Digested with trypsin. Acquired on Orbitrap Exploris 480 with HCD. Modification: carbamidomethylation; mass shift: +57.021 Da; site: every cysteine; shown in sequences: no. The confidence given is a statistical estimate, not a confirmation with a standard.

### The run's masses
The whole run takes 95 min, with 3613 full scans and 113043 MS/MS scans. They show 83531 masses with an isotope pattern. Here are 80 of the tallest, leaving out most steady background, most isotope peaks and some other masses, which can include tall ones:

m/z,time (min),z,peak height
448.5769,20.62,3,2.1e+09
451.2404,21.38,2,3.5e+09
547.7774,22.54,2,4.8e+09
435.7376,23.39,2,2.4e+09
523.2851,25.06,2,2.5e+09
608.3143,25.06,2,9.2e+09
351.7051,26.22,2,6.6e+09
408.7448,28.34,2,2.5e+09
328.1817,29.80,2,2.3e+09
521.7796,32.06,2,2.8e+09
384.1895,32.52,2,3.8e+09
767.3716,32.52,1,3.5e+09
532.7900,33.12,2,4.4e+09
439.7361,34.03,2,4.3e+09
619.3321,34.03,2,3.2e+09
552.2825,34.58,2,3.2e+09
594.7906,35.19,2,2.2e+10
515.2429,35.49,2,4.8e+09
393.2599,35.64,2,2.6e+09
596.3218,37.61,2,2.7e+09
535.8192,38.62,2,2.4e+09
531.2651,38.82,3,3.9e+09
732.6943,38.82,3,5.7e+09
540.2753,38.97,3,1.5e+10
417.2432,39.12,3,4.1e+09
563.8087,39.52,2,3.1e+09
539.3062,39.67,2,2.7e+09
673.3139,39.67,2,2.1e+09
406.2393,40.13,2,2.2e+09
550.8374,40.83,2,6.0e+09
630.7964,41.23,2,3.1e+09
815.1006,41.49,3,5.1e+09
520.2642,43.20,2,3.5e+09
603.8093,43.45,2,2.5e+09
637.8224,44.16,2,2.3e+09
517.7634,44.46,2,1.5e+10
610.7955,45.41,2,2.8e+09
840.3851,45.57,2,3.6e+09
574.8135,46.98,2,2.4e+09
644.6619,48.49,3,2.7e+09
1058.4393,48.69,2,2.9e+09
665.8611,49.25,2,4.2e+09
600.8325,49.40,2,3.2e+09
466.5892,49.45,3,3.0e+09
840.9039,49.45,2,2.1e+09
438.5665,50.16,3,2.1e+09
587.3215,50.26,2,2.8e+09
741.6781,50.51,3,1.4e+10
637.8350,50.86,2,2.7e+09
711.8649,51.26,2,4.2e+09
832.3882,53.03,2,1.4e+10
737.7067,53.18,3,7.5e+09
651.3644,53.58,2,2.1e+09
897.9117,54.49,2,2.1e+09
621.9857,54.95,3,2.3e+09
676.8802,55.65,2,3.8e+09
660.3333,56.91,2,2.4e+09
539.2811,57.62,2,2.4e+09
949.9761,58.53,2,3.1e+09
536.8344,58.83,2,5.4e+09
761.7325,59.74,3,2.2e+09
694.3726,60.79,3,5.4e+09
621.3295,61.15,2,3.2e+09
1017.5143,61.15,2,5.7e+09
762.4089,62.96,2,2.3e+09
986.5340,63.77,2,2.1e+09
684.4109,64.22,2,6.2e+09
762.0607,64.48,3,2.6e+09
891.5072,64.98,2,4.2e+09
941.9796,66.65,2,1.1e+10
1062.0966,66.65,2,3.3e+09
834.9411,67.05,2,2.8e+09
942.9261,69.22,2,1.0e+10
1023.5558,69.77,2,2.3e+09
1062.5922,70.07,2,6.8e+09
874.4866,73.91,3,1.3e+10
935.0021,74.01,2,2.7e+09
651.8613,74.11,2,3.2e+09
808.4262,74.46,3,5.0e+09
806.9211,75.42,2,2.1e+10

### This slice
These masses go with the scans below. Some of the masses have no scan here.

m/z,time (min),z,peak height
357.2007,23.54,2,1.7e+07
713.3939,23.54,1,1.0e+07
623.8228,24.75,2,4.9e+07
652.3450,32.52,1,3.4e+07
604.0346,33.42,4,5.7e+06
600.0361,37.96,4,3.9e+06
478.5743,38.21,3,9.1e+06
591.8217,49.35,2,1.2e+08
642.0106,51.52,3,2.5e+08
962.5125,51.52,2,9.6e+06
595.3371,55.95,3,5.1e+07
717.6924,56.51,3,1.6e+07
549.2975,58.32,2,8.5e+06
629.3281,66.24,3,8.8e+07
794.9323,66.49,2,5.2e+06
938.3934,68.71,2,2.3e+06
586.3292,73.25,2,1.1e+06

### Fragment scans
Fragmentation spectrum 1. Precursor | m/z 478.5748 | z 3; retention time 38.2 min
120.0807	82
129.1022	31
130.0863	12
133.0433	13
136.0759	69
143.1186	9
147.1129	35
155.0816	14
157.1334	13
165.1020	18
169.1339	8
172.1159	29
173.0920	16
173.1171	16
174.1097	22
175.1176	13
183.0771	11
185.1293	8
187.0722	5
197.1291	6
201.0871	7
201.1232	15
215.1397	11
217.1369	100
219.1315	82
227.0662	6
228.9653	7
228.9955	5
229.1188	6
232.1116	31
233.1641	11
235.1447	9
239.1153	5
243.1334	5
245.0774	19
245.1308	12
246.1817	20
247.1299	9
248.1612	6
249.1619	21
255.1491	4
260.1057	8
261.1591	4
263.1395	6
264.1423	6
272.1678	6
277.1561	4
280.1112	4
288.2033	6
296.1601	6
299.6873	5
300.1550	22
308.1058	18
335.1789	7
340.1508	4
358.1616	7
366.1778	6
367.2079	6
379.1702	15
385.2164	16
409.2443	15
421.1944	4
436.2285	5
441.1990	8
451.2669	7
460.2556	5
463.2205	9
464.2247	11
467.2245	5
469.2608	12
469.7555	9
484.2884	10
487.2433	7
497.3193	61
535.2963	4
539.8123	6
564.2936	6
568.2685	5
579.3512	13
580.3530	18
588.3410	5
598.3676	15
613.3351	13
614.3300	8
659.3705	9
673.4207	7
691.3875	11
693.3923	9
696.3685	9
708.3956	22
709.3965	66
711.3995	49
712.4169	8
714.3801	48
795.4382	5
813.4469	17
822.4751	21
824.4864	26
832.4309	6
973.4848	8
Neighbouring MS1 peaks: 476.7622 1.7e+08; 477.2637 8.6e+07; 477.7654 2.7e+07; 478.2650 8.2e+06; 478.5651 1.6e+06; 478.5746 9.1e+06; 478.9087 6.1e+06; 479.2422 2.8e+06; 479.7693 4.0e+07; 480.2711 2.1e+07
Assignments: 147.1129: y1 +K | 248.1612: y2 +T | 385.2164: y3 +H | 484.2884: y4 +V | 613.3351: y5 +E | 714.3801: y6 +T | 813.4469: y7 +V | 973.4848: y8 +C | 487.2433: y8(2+) | 201.0871: b2 +EA | 129.1022: y1-H2O | 130.0863: y1-NH3 | 367.2079: y3-H2O | 696.3685: y6-H2O | 795.4382: y7-H2O | 183.0771: b2-H2O | 296.1601: b3-H2O | 173.0920: a2 | 366.1778: internal-EVH | 421.1944: internal-LFC | 467.2245: internal-TEVH | 120.0807: imm F | 133.0433: imm C(cam)
Peptide matches:
  EALFCVTEVHTK (confidence 99%)

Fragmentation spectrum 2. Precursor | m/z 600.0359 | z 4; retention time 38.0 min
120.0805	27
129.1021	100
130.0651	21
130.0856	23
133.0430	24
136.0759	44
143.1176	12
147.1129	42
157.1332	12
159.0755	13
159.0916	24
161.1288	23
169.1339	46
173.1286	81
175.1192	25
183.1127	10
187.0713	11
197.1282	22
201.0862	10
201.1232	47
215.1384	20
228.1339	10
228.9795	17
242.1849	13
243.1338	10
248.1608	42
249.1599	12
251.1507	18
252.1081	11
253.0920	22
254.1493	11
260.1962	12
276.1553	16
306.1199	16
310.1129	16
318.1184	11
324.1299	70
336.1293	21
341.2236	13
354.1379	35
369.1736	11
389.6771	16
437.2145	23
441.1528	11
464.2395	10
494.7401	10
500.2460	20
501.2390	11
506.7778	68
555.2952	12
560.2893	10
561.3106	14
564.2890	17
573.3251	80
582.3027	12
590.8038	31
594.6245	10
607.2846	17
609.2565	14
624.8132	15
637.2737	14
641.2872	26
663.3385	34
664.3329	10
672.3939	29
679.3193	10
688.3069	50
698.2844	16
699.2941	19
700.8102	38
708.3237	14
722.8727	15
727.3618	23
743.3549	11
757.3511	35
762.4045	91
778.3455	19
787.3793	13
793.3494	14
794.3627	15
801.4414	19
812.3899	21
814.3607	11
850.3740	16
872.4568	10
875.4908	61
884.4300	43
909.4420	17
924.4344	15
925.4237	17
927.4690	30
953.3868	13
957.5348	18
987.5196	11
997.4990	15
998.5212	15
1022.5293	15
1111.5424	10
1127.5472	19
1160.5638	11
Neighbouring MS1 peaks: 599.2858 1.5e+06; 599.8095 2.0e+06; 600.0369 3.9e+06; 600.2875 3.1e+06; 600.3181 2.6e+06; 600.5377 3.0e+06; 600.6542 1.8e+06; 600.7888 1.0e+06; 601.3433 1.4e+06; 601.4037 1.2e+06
Assignments: 147.1129: y1 +K | 248.1608: y2 +T | 500.2460: y4 +HD | 688.3069: y6 +GM | 787.3793: y7 +V | 884.4300: y8 +P | 997.4990: y9 +L | 1111.5424: y10 +N | 624.8132: y11(2+) +H | 722.8727: y13(2+) +PV | 924.4344: y16(2+) +GWC | 354.1379: b3 +DTH | 607.2846: b6 +PVG | 793.3494: b7 +W | 953.3868: b8 +C | 700.8102: b12(2+) | 757.3511: b13(2+) +L | 129.1021: y1-H2O | 130.0856: y1-NH3 | 794.3627: y14-NH3(2+) | 336.1293: b3-H2O | 254.1493: internal-PVG | 441.1528: internal-GMHD | 561.3106: internal-PVHNL | 637.2737: internal-PVGMHD | 133.0430: imm C(cam) | 159.0916: imm W
Peptide matches:
  DTHPVGWCPVHNLPVGMHDTK (confidence 99%)

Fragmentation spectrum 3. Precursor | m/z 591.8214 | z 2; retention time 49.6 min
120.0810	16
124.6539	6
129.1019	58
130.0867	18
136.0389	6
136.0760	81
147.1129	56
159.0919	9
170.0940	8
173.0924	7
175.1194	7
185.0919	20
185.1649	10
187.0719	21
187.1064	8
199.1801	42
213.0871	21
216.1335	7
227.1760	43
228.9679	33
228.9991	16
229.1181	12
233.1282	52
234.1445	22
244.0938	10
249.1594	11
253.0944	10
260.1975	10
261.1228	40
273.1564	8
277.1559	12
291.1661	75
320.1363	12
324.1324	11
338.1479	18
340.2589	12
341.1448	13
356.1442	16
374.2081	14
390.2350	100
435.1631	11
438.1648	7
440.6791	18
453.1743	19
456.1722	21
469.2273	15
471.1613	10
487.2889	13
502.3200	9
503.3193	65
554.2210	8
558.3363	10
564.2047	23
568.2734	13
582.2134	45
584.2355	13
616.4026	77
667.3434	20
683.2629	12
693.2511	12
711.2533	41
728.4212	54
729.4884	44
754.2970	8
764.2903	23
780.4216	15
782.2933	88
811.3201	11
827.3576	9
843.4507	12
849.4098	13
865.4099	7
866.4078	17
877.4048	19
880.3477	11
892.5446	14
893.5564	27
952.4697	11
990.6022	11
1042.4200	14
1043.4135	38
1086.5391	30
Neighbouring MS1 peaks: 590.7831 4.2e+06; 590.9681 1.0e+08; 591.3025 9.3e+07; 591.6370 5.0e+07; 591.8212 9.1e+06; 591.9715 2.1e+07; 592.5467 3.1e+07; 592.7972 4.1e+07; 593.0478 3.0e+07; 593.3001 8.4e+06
Assignments: none
Peptide matches: unknown

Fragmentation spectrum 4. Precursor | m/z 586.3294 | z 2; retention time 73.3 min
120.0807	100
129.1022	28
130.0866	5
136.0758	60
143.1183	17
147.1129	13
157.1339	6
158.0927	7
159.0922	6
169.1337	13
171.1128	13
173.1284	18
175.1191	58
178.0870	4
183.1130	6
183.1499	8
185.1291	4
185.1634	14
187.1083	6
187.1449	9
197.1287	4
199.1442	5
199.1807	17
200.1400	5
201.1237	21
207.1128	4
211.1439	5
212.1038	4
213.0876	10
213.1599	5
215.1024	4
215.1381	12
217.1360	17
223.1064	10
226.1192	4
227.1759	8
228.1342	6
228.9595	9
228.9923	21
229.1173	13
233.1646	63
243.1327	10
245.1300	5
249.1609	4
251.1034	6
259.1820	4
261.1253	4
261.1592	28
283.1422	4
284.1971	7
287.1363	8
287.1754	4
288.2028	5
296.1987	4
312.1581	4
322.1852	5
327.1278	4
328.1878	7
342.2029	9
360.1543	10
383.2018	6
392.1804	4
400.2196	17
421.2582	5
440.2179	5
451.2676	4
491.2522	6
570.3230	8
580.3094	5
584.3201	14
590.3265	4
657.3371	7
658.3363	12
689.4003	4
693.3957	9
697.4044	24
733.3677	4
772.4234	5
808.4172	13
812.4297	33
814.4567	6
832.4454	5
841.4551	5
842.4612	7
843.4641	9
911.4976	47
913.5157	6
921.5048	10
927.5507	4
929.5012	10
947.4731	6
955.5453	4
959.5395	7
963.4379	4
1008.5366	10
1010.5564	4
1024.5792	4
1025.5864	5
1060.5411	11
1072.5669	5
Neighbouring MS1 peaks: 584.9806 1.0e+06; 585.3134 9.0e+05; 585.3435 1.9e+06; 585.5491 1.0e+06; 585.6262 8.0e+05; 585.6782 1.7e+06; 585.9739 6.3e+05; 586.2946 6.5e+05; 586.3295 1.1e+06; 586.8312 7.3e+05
Assignments: 175.1191: y1 +R | 322.1852: y2 +F | 421.2582: y3 +V | 584.3201: y4 +Y | 697.4044: y5 +I | 812.4297: y6 +D | 911.4976: y7 +V | 1024.5792: y8 +L | 261.1592: b2 +FL | 158.0927: y1-NH3 | 570.3230: b5-H2O | 233.1646: a2 | 185.1634: internal-LV-CO | 187.1083: internal-VD-CO | 201.1237: internal-DI-CO | 213.1599: internal-LV | 215.1024: internal-VD | 229.1173: internal-DI | 328.1878: internal-LVD | 392.1804: internal-DIY | 491.2522: internal-VDIY | 120.0807: imm F | 136.0758: imm Y | 1025.5864: y8+i
Peptide matches:
  FLVDIYVFR (confidence 99%)

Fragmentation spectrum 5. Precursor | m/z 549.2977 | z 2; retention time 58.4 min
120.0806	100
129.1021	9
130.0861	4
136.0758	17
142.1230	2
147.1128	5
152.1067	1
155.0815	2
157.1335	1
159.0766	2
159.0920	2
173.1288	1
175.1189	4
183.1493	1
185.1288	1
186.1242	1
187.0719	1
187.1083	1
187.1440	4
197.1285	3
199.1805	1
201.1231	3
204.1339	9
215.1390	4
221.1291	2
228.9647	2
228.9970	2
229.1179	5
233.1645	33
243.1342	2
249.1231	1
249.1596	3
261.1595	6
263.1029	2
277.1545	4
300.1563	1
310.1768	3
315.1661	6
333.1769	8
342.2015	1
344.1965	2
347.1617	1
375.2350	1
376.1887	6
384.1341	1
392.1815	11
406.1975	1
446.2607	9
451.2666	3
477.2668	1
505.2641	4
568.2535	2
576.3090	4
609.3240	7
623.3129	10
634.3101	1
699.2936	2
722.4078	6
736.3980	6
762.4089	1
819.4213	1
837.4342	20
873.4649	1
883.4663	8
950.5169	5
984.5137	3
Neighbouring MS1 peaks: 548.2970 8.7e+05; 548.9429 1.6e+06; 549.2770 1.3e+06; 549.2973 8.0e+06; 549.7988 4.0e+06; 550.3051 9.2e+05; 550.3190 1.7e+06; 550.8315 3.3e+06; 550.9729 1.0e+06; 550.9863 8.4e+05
Assignments: 147.1128: y1 +K | 204.1339: y2 +G | 333.1769: y3 +E | 446.2607: y4 +L | 609.3240: y5 +Y | 722.4078: y6 +L | 837.4342: y7 +D | 950.5169: y8 +L | 261.1595: b2 +FL | 376.1887: b3 +D | 129.1021: y1-H2O | 130.0861: y1-NH3 | 186.1242: y2-H2O | 187.1083: y2-NH3 | 315.1661: y3-H2O | 819.4213: y7-H2O | 233.1645: a2 | 159.0766: internal-EG-CO | 187.0719: internal-EG | 201.1231: internal-LD-CO | 215.1390: internal-LE-CO | 229.1179: internal-LD | 243.1342: internal-LE | 249.1596: internal-LY-CO | 277.1545: internal-LY | 300.1563: internal-LEG | 342.2015: internal-LDL | 392.1815: internal-DLY | 406.1975: internal-YLE | 505.2641: internal-LDLY | 120.0806: imm F | 136.0758: imm Y
Peptide matches:
  FLDLYLEGK (confidence 99%)

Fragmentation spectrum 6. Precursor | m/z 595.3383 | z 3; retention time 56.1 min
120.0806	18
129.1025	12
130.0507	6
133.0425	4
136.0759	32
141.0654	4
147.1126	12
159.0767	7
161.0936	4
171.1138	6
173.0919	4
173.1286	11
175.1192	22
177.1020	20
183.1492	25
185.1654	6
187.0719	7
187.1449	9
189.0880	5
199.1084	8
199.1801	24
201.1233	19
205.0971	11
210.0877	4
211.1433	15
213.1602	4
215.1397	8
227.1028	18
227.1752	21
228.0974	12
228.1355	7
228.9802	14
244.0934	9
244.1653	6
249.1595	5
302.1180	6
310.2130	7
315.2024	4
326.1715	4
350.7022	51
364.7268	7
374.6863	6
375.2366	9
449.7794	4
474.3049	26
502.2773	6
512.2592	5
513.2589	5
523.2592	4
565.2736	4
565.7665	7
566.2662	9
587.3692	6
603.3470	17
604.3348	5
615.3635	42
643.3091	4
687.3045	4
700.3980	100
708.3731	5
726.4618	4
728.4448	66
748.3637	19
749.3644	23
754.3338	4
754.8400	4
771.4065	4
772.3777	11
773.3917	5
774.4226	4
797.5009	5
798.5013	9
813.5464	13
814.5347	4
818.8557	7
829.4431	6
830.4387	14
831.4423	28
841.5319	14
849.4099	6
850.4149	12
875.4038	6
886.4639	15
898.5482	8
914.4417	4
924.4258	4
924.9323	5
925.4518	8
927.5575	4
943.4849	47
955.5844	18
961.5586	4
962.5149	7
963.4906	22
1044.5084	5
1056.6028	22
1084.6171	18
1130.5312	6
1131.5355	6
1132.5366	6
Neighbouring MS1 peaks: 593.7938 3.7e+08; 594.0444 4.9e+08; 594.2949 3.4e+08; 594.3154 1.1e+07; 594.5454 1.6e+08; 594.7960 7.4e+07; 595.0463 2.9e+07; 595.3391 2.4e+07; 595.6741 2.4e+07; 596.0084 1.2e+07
Assignments: 175.1192: y1 +R | 375.2366: y3 +TV | 474.3049: y4 +V | 603.3470: y5 +E | 700.3980: y6 +P | 350.7022: y6(2+) | 829.4431: y7 +E | 886.4639: y8 +G | 943.4849: y9 +G | 502.2773: b4 | 615.3635: b5 +I | 728.4448: b6 +L | 364.7268: b6(2+) | 841.5319: b7 +L | 898.5482: b8 +G | 449.7794: b8(2+) | 1084.6171: b10 +GE | 587.3692: a5 | 159.0767: internal-GE-CO | 171.1138: internal-LG | 173.1286: internal-VT-CO | 187.0719: internal-GE | 187.1449: internal-TI-CO | 199.1084: internal-EP-CO | 199.1801: internal-IL-CO | 201.1233: internal-VT | 215.1397: internal-TI | 227.1028: internal-EP | 227.1752: internal-IL | 228.1355: internal-LGG | 244.0934: internal-GGE | 326.1715: internal-PEV | 120.0806: imm F
Peptide matches:
  RPFTILLGGEPEVTVR (confidence 99%)

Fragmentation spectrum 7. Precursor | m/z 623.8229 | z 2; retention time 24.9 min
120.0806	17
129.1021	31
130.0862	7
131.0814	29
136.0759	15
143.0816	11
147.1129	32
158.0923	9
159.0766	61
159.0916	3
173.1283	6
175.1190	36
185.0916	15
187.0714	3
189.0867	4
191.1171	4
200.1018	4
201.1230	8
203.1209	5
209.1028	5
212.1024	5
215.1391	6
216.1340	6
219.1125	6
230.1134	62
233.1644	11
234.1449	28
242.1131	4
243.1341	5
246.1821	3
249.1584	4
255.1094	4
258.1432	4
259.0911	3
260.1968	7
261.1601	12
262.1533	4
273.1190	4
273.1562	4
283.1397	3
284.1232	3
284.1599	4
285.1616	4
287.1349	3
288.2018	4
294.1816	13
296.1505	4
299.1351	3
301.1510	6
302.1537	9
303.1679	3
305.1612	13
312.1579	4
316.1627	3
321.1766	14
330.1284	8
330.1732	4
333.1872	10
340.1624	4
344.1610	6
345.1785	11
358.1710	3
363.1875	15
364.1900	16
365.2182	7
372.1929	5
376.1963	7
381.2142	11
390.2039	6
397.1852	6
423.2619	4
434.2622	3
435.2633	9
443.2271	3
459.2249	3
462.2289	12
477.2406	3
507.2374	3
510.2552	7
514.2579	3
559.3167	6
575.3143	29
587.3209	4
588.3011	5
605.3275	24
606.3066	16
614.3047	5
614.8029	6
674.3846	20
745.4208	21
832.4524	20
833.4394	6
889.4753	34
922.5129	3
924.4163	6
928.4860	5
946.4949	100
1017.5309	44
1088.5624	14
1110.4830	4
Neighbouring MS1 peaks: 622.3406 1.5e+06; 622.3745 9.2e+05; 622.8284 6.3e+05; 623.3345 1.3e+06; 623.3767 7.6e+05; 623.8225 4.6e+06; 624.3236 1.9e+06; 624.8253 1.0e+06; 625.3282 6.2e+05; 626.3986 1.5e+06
Assignments: 175.1190: y1 +R | 262.1533: y2 +S | 333.1872: y3 +A | 462.2289: y4 +E | 575.3143: y5 +I | 674.3846: y6 +V | 745.4208: y7 +A | 832.4524: y8 +S | 889.4753: y9 +G | 946.4949: y10 +G | 1017.5309: y11 +A | 1088.5624: y12 +A | 159.0766: b2 +SA | 230.1134: b3 +A | 301.1510: b4 +A | 358.1710: b5 +G | 158.0923: y1-NH3 | 316.1627: y3-NH3 | 928.4860: y10-H2O | 212.1024: b3-H2O | 283.1397: b4-H2O | 340.1624: b5-H2O | 397.1852: b6-H2O | 131.0814: a2 | 273.1562: a4 | 143.0816: internal-AA | 200.1018: internal-AAG | 215.1391: internal-IE-CO | 243.1341: internal-IE | 258.1432: internal-SAV | 273.1190: internal-AGGS
Peptide matches:
  SAAAGGSAVIEASR (confidence 99%)

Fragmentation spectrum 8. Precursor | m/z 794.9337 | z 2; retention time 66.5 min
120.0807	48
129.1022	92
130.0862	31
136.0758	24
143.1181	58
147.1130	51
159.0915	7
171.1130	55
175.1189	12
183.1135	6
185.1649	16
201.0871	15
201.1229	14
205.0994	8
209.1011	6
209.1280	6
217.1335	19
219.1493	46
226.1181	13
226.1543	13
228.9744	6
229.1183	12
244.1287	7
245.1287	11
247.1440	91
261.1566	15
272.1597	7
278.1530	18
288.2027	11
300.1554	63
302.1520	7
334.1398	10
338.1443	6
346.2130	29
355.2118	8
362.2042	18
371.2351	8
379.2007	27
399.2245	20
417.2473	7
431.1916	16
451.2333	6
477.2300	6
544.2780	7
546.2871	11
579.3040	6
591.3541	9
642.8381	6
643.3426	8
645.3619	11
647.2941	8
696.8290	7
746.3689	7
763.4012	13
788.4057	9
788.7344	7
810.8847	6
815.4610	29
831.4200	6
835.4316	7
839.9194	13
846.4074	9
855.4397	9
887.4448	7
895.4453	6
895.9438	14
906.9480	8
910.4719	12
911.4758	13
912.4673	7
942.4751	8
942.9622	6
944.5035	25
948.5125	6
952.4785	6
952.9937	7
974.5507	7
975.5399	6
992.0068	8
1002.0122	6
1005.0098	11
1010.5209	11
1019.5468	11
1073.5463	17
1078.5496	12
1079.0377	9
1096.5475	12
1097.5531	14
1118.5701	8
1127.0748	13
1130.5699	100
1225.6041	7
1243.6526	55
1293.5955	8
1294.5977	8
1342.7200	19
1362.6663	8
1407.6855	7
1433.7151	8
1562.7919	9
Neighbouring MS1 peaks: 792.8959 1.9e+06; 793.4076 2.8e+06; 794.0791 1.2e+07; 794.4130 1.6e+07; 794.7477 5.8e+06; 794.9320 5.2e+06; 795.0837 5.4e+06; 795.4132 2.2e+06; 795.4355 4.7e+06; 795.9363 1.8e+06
Assignments: 175.1189: y1 +R | 288.2027: y2 +I | 417.2473: y3 +E | 546.2871: y4 +E | 815.4610: y7 +GLV | 1073.5463: y9 +EE | 1130.5699: y10 +G | 1243.6526: y11 +I | 1342.7200: y12 +V | 247.1440: b2 +VF | 346.2130: b3 +V | 645.3619: b6 +IGE | 831.4200: b8 +EG | 944.5035: b9 +L | 399.2245: y7-H2O(2+) | 219.1493: a2 | 300.1554: internal-IGE | 120.0807: imm F
Peptide matches:
  VFVIGEEGLVEEIR (confidence 99%)

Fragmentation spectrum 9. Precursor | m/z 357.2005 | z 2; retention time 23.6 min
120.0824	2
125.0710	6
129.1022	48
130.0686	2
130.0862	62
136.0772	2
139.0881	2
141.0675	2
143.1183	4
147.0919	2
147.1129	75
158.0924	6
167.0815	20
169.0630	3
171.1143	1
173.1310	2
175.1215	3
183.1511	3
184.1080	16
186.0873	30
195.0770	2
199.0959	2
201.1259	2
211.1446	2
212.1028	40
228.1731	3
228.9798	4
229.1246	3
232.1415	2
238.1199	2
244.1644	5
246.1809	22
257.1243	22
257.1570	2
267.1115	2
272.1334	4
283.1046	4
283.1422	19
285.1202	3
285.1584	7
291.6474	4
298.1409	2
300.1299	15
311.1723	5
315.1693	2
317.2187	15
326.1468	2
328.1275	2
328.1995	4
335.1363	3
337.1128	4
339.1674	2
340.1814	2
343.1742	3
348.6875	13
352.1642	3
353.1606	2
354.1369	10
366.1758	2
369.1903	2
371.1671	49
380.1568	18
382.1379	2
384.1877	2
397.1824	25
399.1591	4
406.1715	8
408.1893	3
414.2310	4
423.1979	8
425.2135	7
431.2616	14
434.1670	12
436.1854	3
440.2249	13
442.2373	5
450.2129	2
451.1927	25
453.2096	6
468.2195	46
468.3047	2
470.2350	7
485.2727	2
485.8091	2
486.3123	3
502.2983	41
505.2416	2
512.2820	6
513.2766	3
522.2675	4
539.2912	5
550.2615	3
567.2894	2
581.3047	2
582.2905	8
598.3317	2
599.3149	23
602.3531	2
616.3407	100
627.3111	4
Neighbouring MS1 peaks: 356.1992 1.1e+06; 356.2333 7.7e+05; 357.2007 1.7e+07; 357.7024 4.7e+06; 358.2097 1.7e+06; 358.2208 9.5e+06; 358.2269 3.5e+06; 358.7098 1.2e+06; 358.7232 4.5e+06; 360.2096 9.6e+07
Assignments: 147.1129: y1 +K | 246.1809: y2 +V | 317.2187: y3 +A | 431.2616: y4 +N | 502.2983: y5 +A | 616.3407: y6 +N | 212.1028: b2 +PN | 283.1422: b3 +A | 397.1824: b4 +N | 468.2195: b5 +A | 567.2894: b6 +V | 129.1022: y1-H2O | 130.0862: y1-NH3 | 414.2310: y4-NH3 | 485.2727: y5-NH3 | 599.3149: y6-NH3 | 195.0770: b2-NH3 | 380.1568: b4-NH3 | 450.2129: b5-H2O | 451.1927: b5-NH3 | 550.2615: b6-NH3 | 184.1080: a2 | 369.1903: a4 | 440.2249: a5 | 539.2912: a6 | 348.6875: p-NH3(2+) | 143.1183: internal-AV-CO | 158.0924: internal-NA-CO | 171.1143: internal-AV | 186.0873: internal-NA | 257.1243: internal-ANA | 300.1299: internal-NAN | 371.1671: internal-NANA
Peptide matches:
  PNANAVK (confidence 99%)

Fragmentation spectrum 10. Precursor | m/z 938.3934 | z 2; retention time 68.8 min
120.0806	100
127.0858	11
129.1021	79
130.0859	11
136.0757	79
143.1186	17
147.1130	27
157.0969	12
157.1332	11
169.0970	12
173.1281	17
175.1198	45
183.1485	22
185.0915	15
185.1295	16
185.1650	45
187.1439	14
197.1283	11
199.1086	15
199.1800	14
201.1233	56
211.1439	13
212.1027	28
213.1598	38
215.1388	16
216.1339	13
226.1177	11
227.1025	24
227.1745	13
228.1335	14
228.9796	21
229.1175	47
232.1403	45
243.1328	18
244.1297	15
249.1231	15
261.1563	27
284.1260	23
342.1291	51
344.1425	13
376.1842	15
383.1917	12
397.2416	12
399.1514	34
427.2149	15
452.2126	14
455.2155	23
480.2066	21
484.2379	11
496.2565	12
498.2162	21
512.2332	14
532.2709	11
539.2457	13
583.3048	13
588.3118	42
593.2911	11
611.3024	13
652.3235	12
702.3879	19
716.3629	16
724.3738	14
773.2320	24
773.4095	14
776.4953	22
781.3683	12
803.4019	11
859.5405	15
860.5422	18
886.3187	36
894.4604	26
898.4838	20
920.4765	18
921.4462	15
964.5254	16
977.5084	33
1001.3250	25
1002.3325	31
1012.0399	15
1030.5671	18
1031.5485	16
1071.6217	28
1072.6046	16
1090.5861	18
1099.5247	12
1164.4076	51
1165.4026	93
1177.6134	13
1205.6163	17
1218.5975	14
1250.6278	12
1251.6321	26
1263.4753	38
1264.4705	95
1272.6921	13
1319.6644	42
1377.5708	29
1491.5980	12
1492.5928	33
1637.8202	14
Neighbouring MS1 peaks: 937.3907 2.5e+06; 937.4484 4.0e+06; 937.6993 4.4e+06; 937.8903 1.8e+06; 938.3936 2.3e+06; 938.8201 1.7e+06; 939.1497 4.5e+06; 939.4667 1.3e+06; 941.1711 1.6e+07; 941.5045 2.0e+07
Assignments: none
Peptide matches: none found

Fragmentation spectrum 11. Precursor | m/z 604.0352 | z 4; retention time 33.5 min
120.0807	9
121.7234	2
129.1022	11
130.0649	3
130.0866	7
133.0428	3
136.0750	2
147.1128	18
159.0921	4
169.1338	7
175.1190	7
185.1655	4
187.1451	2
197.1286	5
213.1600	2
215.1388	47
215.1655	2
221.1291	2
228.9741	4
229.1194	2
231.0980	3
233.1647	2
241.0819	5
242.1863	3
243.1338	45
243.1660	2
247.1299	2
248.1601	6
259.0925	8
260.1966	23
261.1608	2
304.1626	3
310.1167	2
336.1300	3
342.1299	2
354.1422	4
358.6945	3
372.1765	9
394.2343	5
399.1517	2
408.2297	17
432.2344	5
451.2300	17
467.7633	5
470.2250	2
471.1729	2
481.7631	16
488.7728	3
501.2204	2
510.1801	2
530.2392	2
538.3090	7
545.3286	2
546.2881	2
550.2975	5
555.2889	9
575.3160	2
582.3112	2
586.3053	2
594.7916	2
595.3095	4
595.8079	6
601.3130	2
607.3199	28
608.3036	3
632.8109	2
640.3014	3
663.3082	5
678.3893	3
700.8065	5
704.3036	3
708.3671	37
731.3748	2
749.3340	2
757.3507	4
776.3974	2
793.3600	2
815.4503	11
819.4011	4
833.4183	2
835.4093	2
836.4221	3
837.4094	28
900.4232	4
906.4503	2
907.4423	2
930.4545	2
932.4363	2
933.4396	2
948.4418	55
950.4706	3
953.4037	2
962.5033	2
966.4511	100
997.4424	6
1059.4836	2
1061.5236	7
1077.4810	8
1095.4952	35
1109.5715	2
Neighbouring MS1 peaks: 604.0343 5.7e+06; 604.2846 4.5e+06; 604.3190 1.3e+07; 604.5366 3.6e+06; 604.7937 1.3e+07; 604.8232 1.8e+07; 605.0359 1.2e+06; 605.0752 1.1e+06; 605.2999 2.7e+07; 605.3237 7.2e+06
Against scan 2, the neutral mass is about 16.00 Da heavier. The peaks in common include that scan's b3, b7, b8, b12(2+), b13(2+), y1 and y2. Moved by the same mass, divided by the ion's charge: that scan's y6 to 704.3036, y8 to 900.4232, y11(2+) to 632.8109, y16(2+) to 932.4363.
Assignments: 147.1128: y1 +K | 248.1601: y2 +T | 704.3036: y6 | 900.4232: y8 +PV | 632.8109: y11(2+) +HNL | 932.4363: y16(2+) | 354.1422: b3 +DTH | 793.3600: b7 | 953.4037: b8 +C | 700.8065: b12(2+) | 757.3507: b13(2+) +L | 129.1022: y1-H2O | 130.0866: y1-NH3 | 640.3014: y6-CH4SO | 836.4221: y8-CH4SO | 336.1300: b3-H2O | 948.4418: b17-H2O(2+) | 133.0428: imm C(cam) | 159.0921: imm W
Peptide matches:
  DTHPVGWCPVHNLPVGM[Oxidation]HDTK (confidence 99%)

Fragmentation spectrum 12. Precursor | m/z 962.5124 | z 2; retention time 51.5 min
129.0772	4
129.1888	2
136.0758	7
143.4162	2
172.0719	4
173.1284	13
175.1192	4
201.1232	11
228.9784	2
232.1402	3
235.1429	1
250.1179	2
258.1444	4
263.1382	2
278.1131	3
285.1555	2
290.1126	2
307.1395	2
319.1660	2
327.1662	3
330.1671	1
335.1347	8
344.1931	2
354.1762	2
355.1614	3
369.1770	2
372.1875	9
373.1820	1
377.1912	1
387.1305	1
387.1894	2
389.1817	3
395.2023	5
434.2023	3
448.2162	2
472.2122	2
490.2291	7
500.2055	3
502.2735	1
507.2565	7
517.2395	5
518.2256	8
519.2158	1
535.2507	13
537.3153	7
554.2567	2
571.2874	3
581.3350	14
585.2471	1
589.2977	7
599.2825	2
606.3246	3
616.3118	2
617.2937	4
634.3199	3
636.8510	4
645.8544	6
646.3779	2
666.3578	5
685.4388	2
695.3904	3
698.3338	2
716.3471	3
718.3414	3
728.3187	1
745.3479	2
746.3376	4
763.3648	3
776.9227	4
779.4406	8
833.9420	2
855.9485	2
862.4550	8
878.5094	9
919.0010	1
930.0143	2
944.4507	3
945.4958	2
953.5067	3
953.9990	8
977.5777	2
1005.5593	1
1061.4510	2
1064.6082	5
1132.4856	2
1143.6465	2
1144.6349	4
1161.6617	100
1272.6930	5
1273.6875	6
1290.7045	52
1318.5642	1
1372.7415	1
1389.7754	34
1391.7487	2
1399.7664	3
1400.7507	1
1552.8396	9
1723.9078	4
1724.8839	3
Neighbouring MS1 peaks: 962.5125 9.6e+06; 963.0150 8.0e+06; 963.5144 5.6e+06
Assignments: 175.1192: y1 +R | 232.1402: y2 +G | 395.2023: y3 +Y | 537.3153: y4 +K[Methyl] | 666.3578: y5 +E | 779.4406: y6 +I | 878.5094: y7 +V | 977.5777: y8 +V | 1064.6082: y9 +S | 1161.6617: y10 +P | 581.3350: y10(2+) | 1290.7045: y11 +E | 645.8544: y11(2+) | 1389.7754: y12 +V | 695.3904: y12(2+) | 1552.8396: y13 +Y | 776.9227: y13(2+) | 833.9420: y14(2+) +N | 1723.9078: y15 +G | 862.4550: y15(2+) | 919.0010: y16(2+) +L | 201.1232: b2 +SL | 258.1444: b3 +G | 372.1875: b4 +N | 535.2507: b5 +Y | 634.3199: b6 +V | 763.3648: b7 +E | 377.1912: y3-H2O | 1143.6465: y10-H2O | 1144.6349: y10-NH3 | 1272.6930: y11-H2O | 1273.6875: y11-NH3 | 636.8510: y11-H2O(2+) | 1372.7415: y12-NH3 | 354.1762: b4-H2O | 355.1614: b4-NH3 | 517.2395: b5-H2O | 518.2256: b5-NH3 | 616.3118: b6-H2O | 617.2937: b6-NH3 | 745.3479: b7-H2O | 746.3376: b7-NH3 | 173.1284: a2 | 344.1931: a4 | 507.2565: a5 | 606.3246: a6 | 953.5067: p-H2O(2+) | 953.9990: p-NH3(2+) | 172.0719: internal-GN | 235.1429: internal-YV-CO | 250.1179: internal-NY-CO | 263.1382: internal-YV | 278.1131: internal-NY | 285.1555: internal-LGN | 335.1347: internal-GNY | 434.2023: internal-GNYV | 448.2162: internal-LGNY | 136.0758: imm Y
Peptide matches:
  SLGNYVEPSVVIEK[Methyl]YGR (confidence 90%)

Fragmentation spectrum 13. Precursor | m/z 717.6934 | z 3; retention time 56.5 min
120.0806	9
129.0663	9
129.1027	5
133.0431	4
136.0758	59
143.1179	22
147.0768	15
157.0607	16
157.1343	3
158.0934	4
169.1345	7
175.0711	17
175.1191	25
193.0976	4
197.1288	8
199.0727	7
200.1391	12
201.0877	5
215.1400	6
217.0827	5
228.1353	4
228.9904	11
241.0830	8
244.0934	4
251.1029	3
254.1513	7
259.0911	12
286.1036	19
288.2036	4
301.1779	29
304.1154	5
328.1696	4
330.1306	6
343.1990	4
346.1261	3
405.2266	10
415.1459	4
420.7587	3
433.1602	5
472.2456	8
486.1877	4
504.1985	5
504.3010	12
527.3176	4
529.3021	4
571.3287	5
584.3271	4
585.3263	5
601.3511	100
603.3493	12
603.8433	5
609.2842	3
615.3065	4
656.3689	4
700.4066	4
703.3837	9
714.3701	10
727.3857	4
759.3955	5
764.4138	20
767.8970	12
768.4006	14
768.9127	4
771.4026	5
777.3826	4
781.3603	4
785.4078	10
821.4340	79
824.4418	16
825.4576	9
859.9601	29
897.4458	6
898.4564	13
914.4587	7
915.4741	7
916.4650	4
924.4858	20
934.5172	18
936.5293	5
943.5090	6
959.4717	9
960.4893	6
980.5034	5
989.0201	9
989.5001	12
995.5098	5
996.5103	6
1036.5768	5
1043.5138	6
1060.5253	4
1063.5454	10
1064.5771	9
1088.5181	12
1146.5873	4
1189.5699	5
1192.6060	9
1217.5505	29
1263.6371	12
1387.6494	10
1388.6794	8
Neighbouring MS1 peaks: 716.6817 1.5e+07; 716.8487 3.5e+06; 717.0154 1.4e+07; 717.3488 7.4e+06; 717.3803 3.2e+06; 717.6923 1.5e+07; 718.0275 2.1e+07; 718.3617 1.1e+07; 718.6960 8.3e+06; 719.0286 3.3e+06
Assignments: 175.1191: y1 +R | 405.2266: y3 +MV | 504.3010: y4 +V | 601.3511: y5 +P | 301.1779: y5(2+) | 764.4138: y6 +Y | 821.4340: y7 +G | 934.5172: y8 +I | 1063.5454: y9 +E | 1192.6060: y10 +E | 1263.6371: y11 +A | 703.3837: y12(2+) +K[Methyl] | 767.8970: y13(2+) +E | 824.4418: y14(2+) +L | 859.9601: y15(2+) +A | 924.4858: y16(2+) +E | 989.0201: y17(2+) +E | 175.0711: b2 +SS | 304.1154: b3 +E | 433.1602: b4 +E | 504.1985: b5 +A | 959.4717: b9 | 1088.5181: b10 +E | 1217.5505: b11 +E | 609.2842: b11(2+) | 1387.6494: b13 +IG | 158.0934: y1-NH3 | 584.3271: y5-NH3 | 759.3955: y13-NH3(2+) | 915.4741: y16-H2O(2+) | 980.5034: y17-NH3(2+) | 157.0607: b2-H2O | 286.1036: b3-H2O | 415.1459: b4-H2O | 486.1877: b5-H2O | 147.0768: a2 | 169.1345: internal-PV-CO | 197.1288: internal-PV | 199.0727: internal-SE-H2O | 201.0877: internal-EA | 217.0827: internal-SE | 241.0830: internal-EE-H2O | 259.0911: internal-EE | 328.1696: internal-PVM | 330.1306: internal-EEA | 343.1990: internal-EK[Methyl]A | 346.1261: internal-SEE | 136.0758: imm Y | 768.4006: y13(2+)+i
Peptide matches:
  SSEEALEK[Methyl]AEEIGYPVMVR (confidence 85%)
  something unlisted (confidence 15%)

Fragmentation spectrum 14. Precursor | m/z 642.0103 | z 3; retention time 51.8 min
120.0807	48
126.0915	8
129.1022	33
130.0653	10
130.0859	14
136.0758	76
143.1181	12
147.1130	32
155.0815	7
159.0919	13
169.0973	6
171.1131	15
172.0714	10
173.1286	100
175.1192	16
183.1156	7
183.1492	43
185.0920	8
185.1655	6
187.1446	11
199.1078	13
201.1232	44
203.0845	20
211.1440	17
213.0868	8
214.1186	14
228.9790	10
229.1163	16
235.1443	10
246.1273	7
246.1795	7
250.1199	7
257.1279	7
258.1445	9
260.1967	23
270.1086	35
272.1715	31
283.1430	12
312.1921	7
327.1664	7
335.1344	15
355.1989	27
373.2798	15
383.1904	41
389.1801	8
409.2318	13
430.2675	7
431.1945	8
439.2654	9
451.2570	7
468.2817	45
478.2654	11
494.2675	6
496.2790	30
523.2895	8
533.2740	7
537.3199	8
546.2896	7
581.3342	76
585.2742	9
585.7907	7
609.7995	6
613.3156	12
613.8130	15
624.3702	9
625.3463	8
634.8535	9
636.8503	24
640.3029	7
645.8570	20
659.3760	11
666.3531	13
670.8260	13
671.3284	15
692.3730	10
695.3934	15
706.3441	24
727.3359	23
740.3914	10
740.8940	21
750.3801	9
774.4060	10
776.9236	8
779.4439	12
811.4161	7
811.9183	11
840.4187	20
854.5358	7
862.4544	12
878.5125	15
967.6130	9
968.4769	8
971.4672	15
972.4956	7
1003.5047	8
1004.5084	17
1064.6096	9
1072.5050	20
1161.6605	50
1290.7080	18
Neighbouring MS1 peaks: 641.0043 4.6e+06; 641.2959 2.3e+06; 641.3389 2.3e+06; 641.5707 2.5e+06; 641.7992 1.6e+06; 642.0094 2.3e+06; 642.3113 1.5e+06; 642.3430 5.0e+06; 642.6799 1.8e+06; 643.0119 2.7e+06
Same neutral mass as scan 12, in a different charge state and at about the same time. The peaks in common include that scan's y9, y10, y10(2+), y11, y11(2+), y12(2+), y13(2+) and y15(2+).
Assignments: 175.1192: y1 +R | 537.3199: y4 +K[Methyl]YG | 666.3531: y5 +E | 779.4439: y6 +I | 878.5125: y7 +V | 1064.6096: y9 +SV | 1161.6605: y10 +P | 581.3342: y10(2+) | 1290.7080: y11 +E | 645.8570: y11(2+) | 695.3934: y12(2+) +V | 776.9236: y13(2+) +Y | 862.4544: y15(2+) +GN | 201.1232: b2 +SL | 258.1445: b3 +G | 636.8503: y11-H2O(2+) | 183.1156: b2-H2O | 173.1286: a2 | 335.1344: internal-GNY | 136.0758: imm Y
Peptide matches:
  SLGNYVEPSVVIEK[Methyl]YGR (confidence 75%)
  SLGNYVEPSVVIE[Methyl]KYGR (confidence 15%)

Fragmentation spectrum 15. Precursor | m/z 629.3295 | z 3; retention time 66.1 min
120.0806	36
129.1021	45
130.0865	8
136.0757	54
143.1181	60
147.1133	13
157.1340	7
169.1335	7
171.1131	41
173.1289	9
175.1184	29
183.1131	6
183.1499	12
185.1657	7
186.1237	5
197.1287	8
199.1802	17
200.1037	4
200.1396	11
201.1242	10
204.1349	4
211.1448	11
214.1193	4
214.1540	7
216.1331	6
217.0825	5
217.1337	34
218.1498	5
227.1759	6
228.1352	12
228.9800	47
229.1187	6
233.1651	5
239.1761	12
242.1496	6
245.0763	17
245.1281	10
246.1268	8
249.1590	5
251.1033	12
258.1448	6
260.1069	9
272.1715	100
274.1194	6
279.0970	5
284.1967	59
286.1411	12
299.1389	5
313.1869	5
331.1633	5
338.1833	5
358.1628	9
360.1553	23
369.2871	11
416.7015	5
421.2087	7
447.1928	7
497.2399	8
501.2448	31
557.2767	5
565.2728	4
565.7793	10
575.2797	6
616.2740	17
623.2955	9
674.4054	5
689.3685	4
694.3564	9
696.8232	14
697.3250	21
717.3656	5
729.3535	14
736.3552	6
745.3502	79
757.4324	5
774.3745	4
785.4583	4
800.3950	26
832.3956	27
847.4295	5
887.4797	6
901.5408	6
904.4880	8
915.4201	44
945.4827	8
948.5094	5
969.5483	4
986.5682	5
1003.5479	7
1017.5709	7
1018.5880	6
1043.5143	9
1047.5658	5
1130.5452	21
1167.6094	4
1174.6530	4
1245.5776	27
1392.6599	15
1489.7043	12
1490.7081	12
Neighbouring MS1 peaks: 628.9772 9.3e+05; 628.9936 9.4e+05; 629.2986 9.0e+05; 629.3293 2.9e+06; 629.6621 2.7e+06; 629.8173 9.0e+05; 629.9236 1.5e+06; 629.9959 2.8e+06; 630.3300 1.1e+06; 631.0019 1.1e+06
Assignments: 175.1184: y1 +R | 338.1833: y2 +Y | 501.2448: y3 +Y | 616.2740: y4 +D | 729.3535: y5 +L | 800.3950: y6 +A | 915.4201: y7 +D | 1043.5143: y8 +K | 1130.5452: y9 +S | 565.7793: y9(2+) | 1245.5776: y10 +D | 623.2955: y10(2+) | 1392.6599: y11 +F | 696.8232: y11(2+) | 1489.7043: y12 +P | 745.3502: y12(2+) | 171.1131: b2 +LG | 284.1967: b3 +L | 736.3552: y12-H2O(2+) | 847.4295: b15-H2O(2+) | 143.1181: a2 | 183.1499: internal-IP-CO | 199.1802: internal-LI-CO | 201.1242: internal-LD-CO | 211.1448: internal-IP | 216.1331: internal-SK | 217.1337: internal-PF-CO | 227.1759: internal-LI | 229.1187: internal-LD | 245.1281: internal-PF | 251.1033: internal-DY-CO | 279.0970: internal-DY | 331.1633: internal-DSK | 360.1553: internal-PFD | 575.2797: internal-PFDSK | 120.0806: imm F | 136.0757: imm Y | 697.3250: y11(2+)+i | 1490.7081: y12+i
Peptide matches:
  LGLIPFDSKDALDYYR (confidence 99%)

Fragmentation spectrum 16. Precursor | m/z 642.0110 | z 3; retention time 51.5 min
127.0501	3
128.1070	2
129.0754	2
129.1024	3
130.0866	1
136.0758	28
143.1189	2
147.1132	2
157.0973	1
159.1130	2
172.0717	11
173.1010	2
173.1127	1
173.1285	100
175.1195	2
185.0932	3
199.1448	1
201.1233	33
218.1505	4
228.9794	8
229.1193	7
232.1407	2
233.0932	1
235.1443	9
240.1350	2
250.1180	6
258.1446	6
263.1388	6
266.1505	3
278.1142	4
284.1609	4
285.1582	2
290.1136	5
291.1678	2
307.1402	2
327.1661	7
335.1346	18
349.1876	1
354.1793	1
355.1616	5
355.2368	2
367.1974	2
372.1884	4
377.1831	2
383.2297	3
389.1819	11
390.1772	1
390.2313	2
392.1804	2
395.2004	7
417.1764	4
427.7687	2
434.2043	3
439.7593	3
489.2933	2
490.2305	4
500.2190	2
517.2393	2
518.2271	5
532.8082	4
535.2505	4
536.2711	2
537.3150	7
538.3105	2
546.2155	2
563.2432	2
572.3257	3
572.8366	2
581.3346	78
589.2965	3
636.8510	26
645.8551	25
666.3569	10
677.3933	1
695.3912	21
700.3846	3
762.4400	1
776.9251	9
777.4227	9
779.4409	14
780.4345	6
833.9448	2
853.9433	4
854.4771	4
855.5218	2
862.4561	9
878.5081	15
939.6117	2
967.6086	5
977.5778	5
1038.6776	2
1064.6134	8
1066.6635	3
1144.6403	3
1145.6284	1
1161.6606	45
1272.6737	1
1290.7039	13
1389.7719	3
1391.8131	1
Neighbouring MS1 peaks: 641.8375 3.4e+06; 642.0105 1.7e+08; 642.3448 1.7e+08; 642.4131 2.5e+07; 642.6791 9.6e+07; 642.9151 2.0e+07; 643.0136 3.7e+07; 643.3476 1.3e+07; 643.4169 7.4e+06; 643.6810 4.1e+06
The same neutral mass as scan 12, at another charge and at about the same time. Recurring here: that scan's y10(2+), y11, y11(2+), y12, y12(2+), y13(2+), y14(2+) and y15(2+).
Assignments: 175.1195: y1 +R | 232.1407: y2 +G | 395.2004: y3 +Y | 537.3150: y4 +K[Methyl] | 666.3569: y5 +E | 779.4409: y6 +I | 878.5081: y7 +V | 439.7593: y7(2+) | 977.5778: y8 +V | 489.2933: y8(2+) | 1064.6134: y9 +S | 532.8082: y9(2+) | 1161.6606: y10 +P | 581.3346: y10(2+) | 1290.7039: y11 +E | 645.8551: y11(2+) | 1389.7719: y12 +V | 695.3912: y12(2+) | 776.9251: y13(2+) +Y | 833.9448: y14(2+) +N | 862.4561: y15(2+) +G | 201.1233: b2 +SL | 258.1446: b3 +G | 372.1884: b4 +N | 535.2505: b5 +Y | 1144.6403: y10-NH3 | 572.3257: y10-H2O(2+) | 636.8510: y11-H2O(2+) | 853.9433: y15-NH3(2+) | 240.1350: b3-H2O | 354.1793: b4-H2O | 355.1616: b4-NH3 | 517.2393: b5-H2O | 518.2271: b5-NH3 | 173.1285: a2 | 157.0973: internal-PS-CO | 172.0717: internal-GN | 185.0932: internal-PS | 199.1448: internal-VV | 229.1193: internal-VE | 235.1443: internal-YV-CO | 250.1180: internal-NY-CO | 263.1388: internal-YV | 266.1505: internal-PSV-H2O | 278.1142: internal-NY | 284.1609: internal-PSV | 285.1582: internal-LGN | 335.1346: internal-GNY | 377.1831: internal-NYV | 383.2297: internal-PSVV | 392.1804: internal-YVE | 434.2043: internal-GNYV | 136.0758: imm Y | 777.4227: y13(2+)+i
Peptide matches:
  SLGNYVEPSVVIEK[Methyl]YGR (confidence 90%)

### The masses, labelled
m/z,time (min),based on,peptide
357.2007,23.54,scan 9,PNANAVK
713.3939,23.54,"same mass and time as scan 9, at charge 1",PNANAVK
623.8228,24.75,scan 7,SAAAGGSAVIEASR
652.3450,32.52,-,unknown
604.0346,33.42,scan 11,DTHPVGWCPVHNLPVGM[Oxidation]HDTK
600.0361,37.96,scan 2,DTHPVGWCPVHNLPVGMHDTK
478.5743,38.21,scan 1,EALFCVTEVHTK
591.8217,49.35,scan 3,unknown
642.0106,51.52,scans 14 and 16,SLGNYVEPSVVIEK[Methyl]YGR
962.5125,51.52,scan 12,SLGNYVEPSVVIEK[Methyl]YGR
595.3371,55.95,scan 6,RPFTILLGGEPEVTVR
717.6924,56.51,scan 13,SSEEALEK[Methyl]AEEIGYPVMVR
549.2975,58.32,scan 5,FLDLYLEGK
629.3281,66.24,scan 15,LGLIPFDSKDALDYYR
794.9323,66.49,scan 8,VFVIGEEGLVEEIR
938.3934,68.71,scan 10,unknown
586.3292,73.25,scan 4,FLVDIYVFR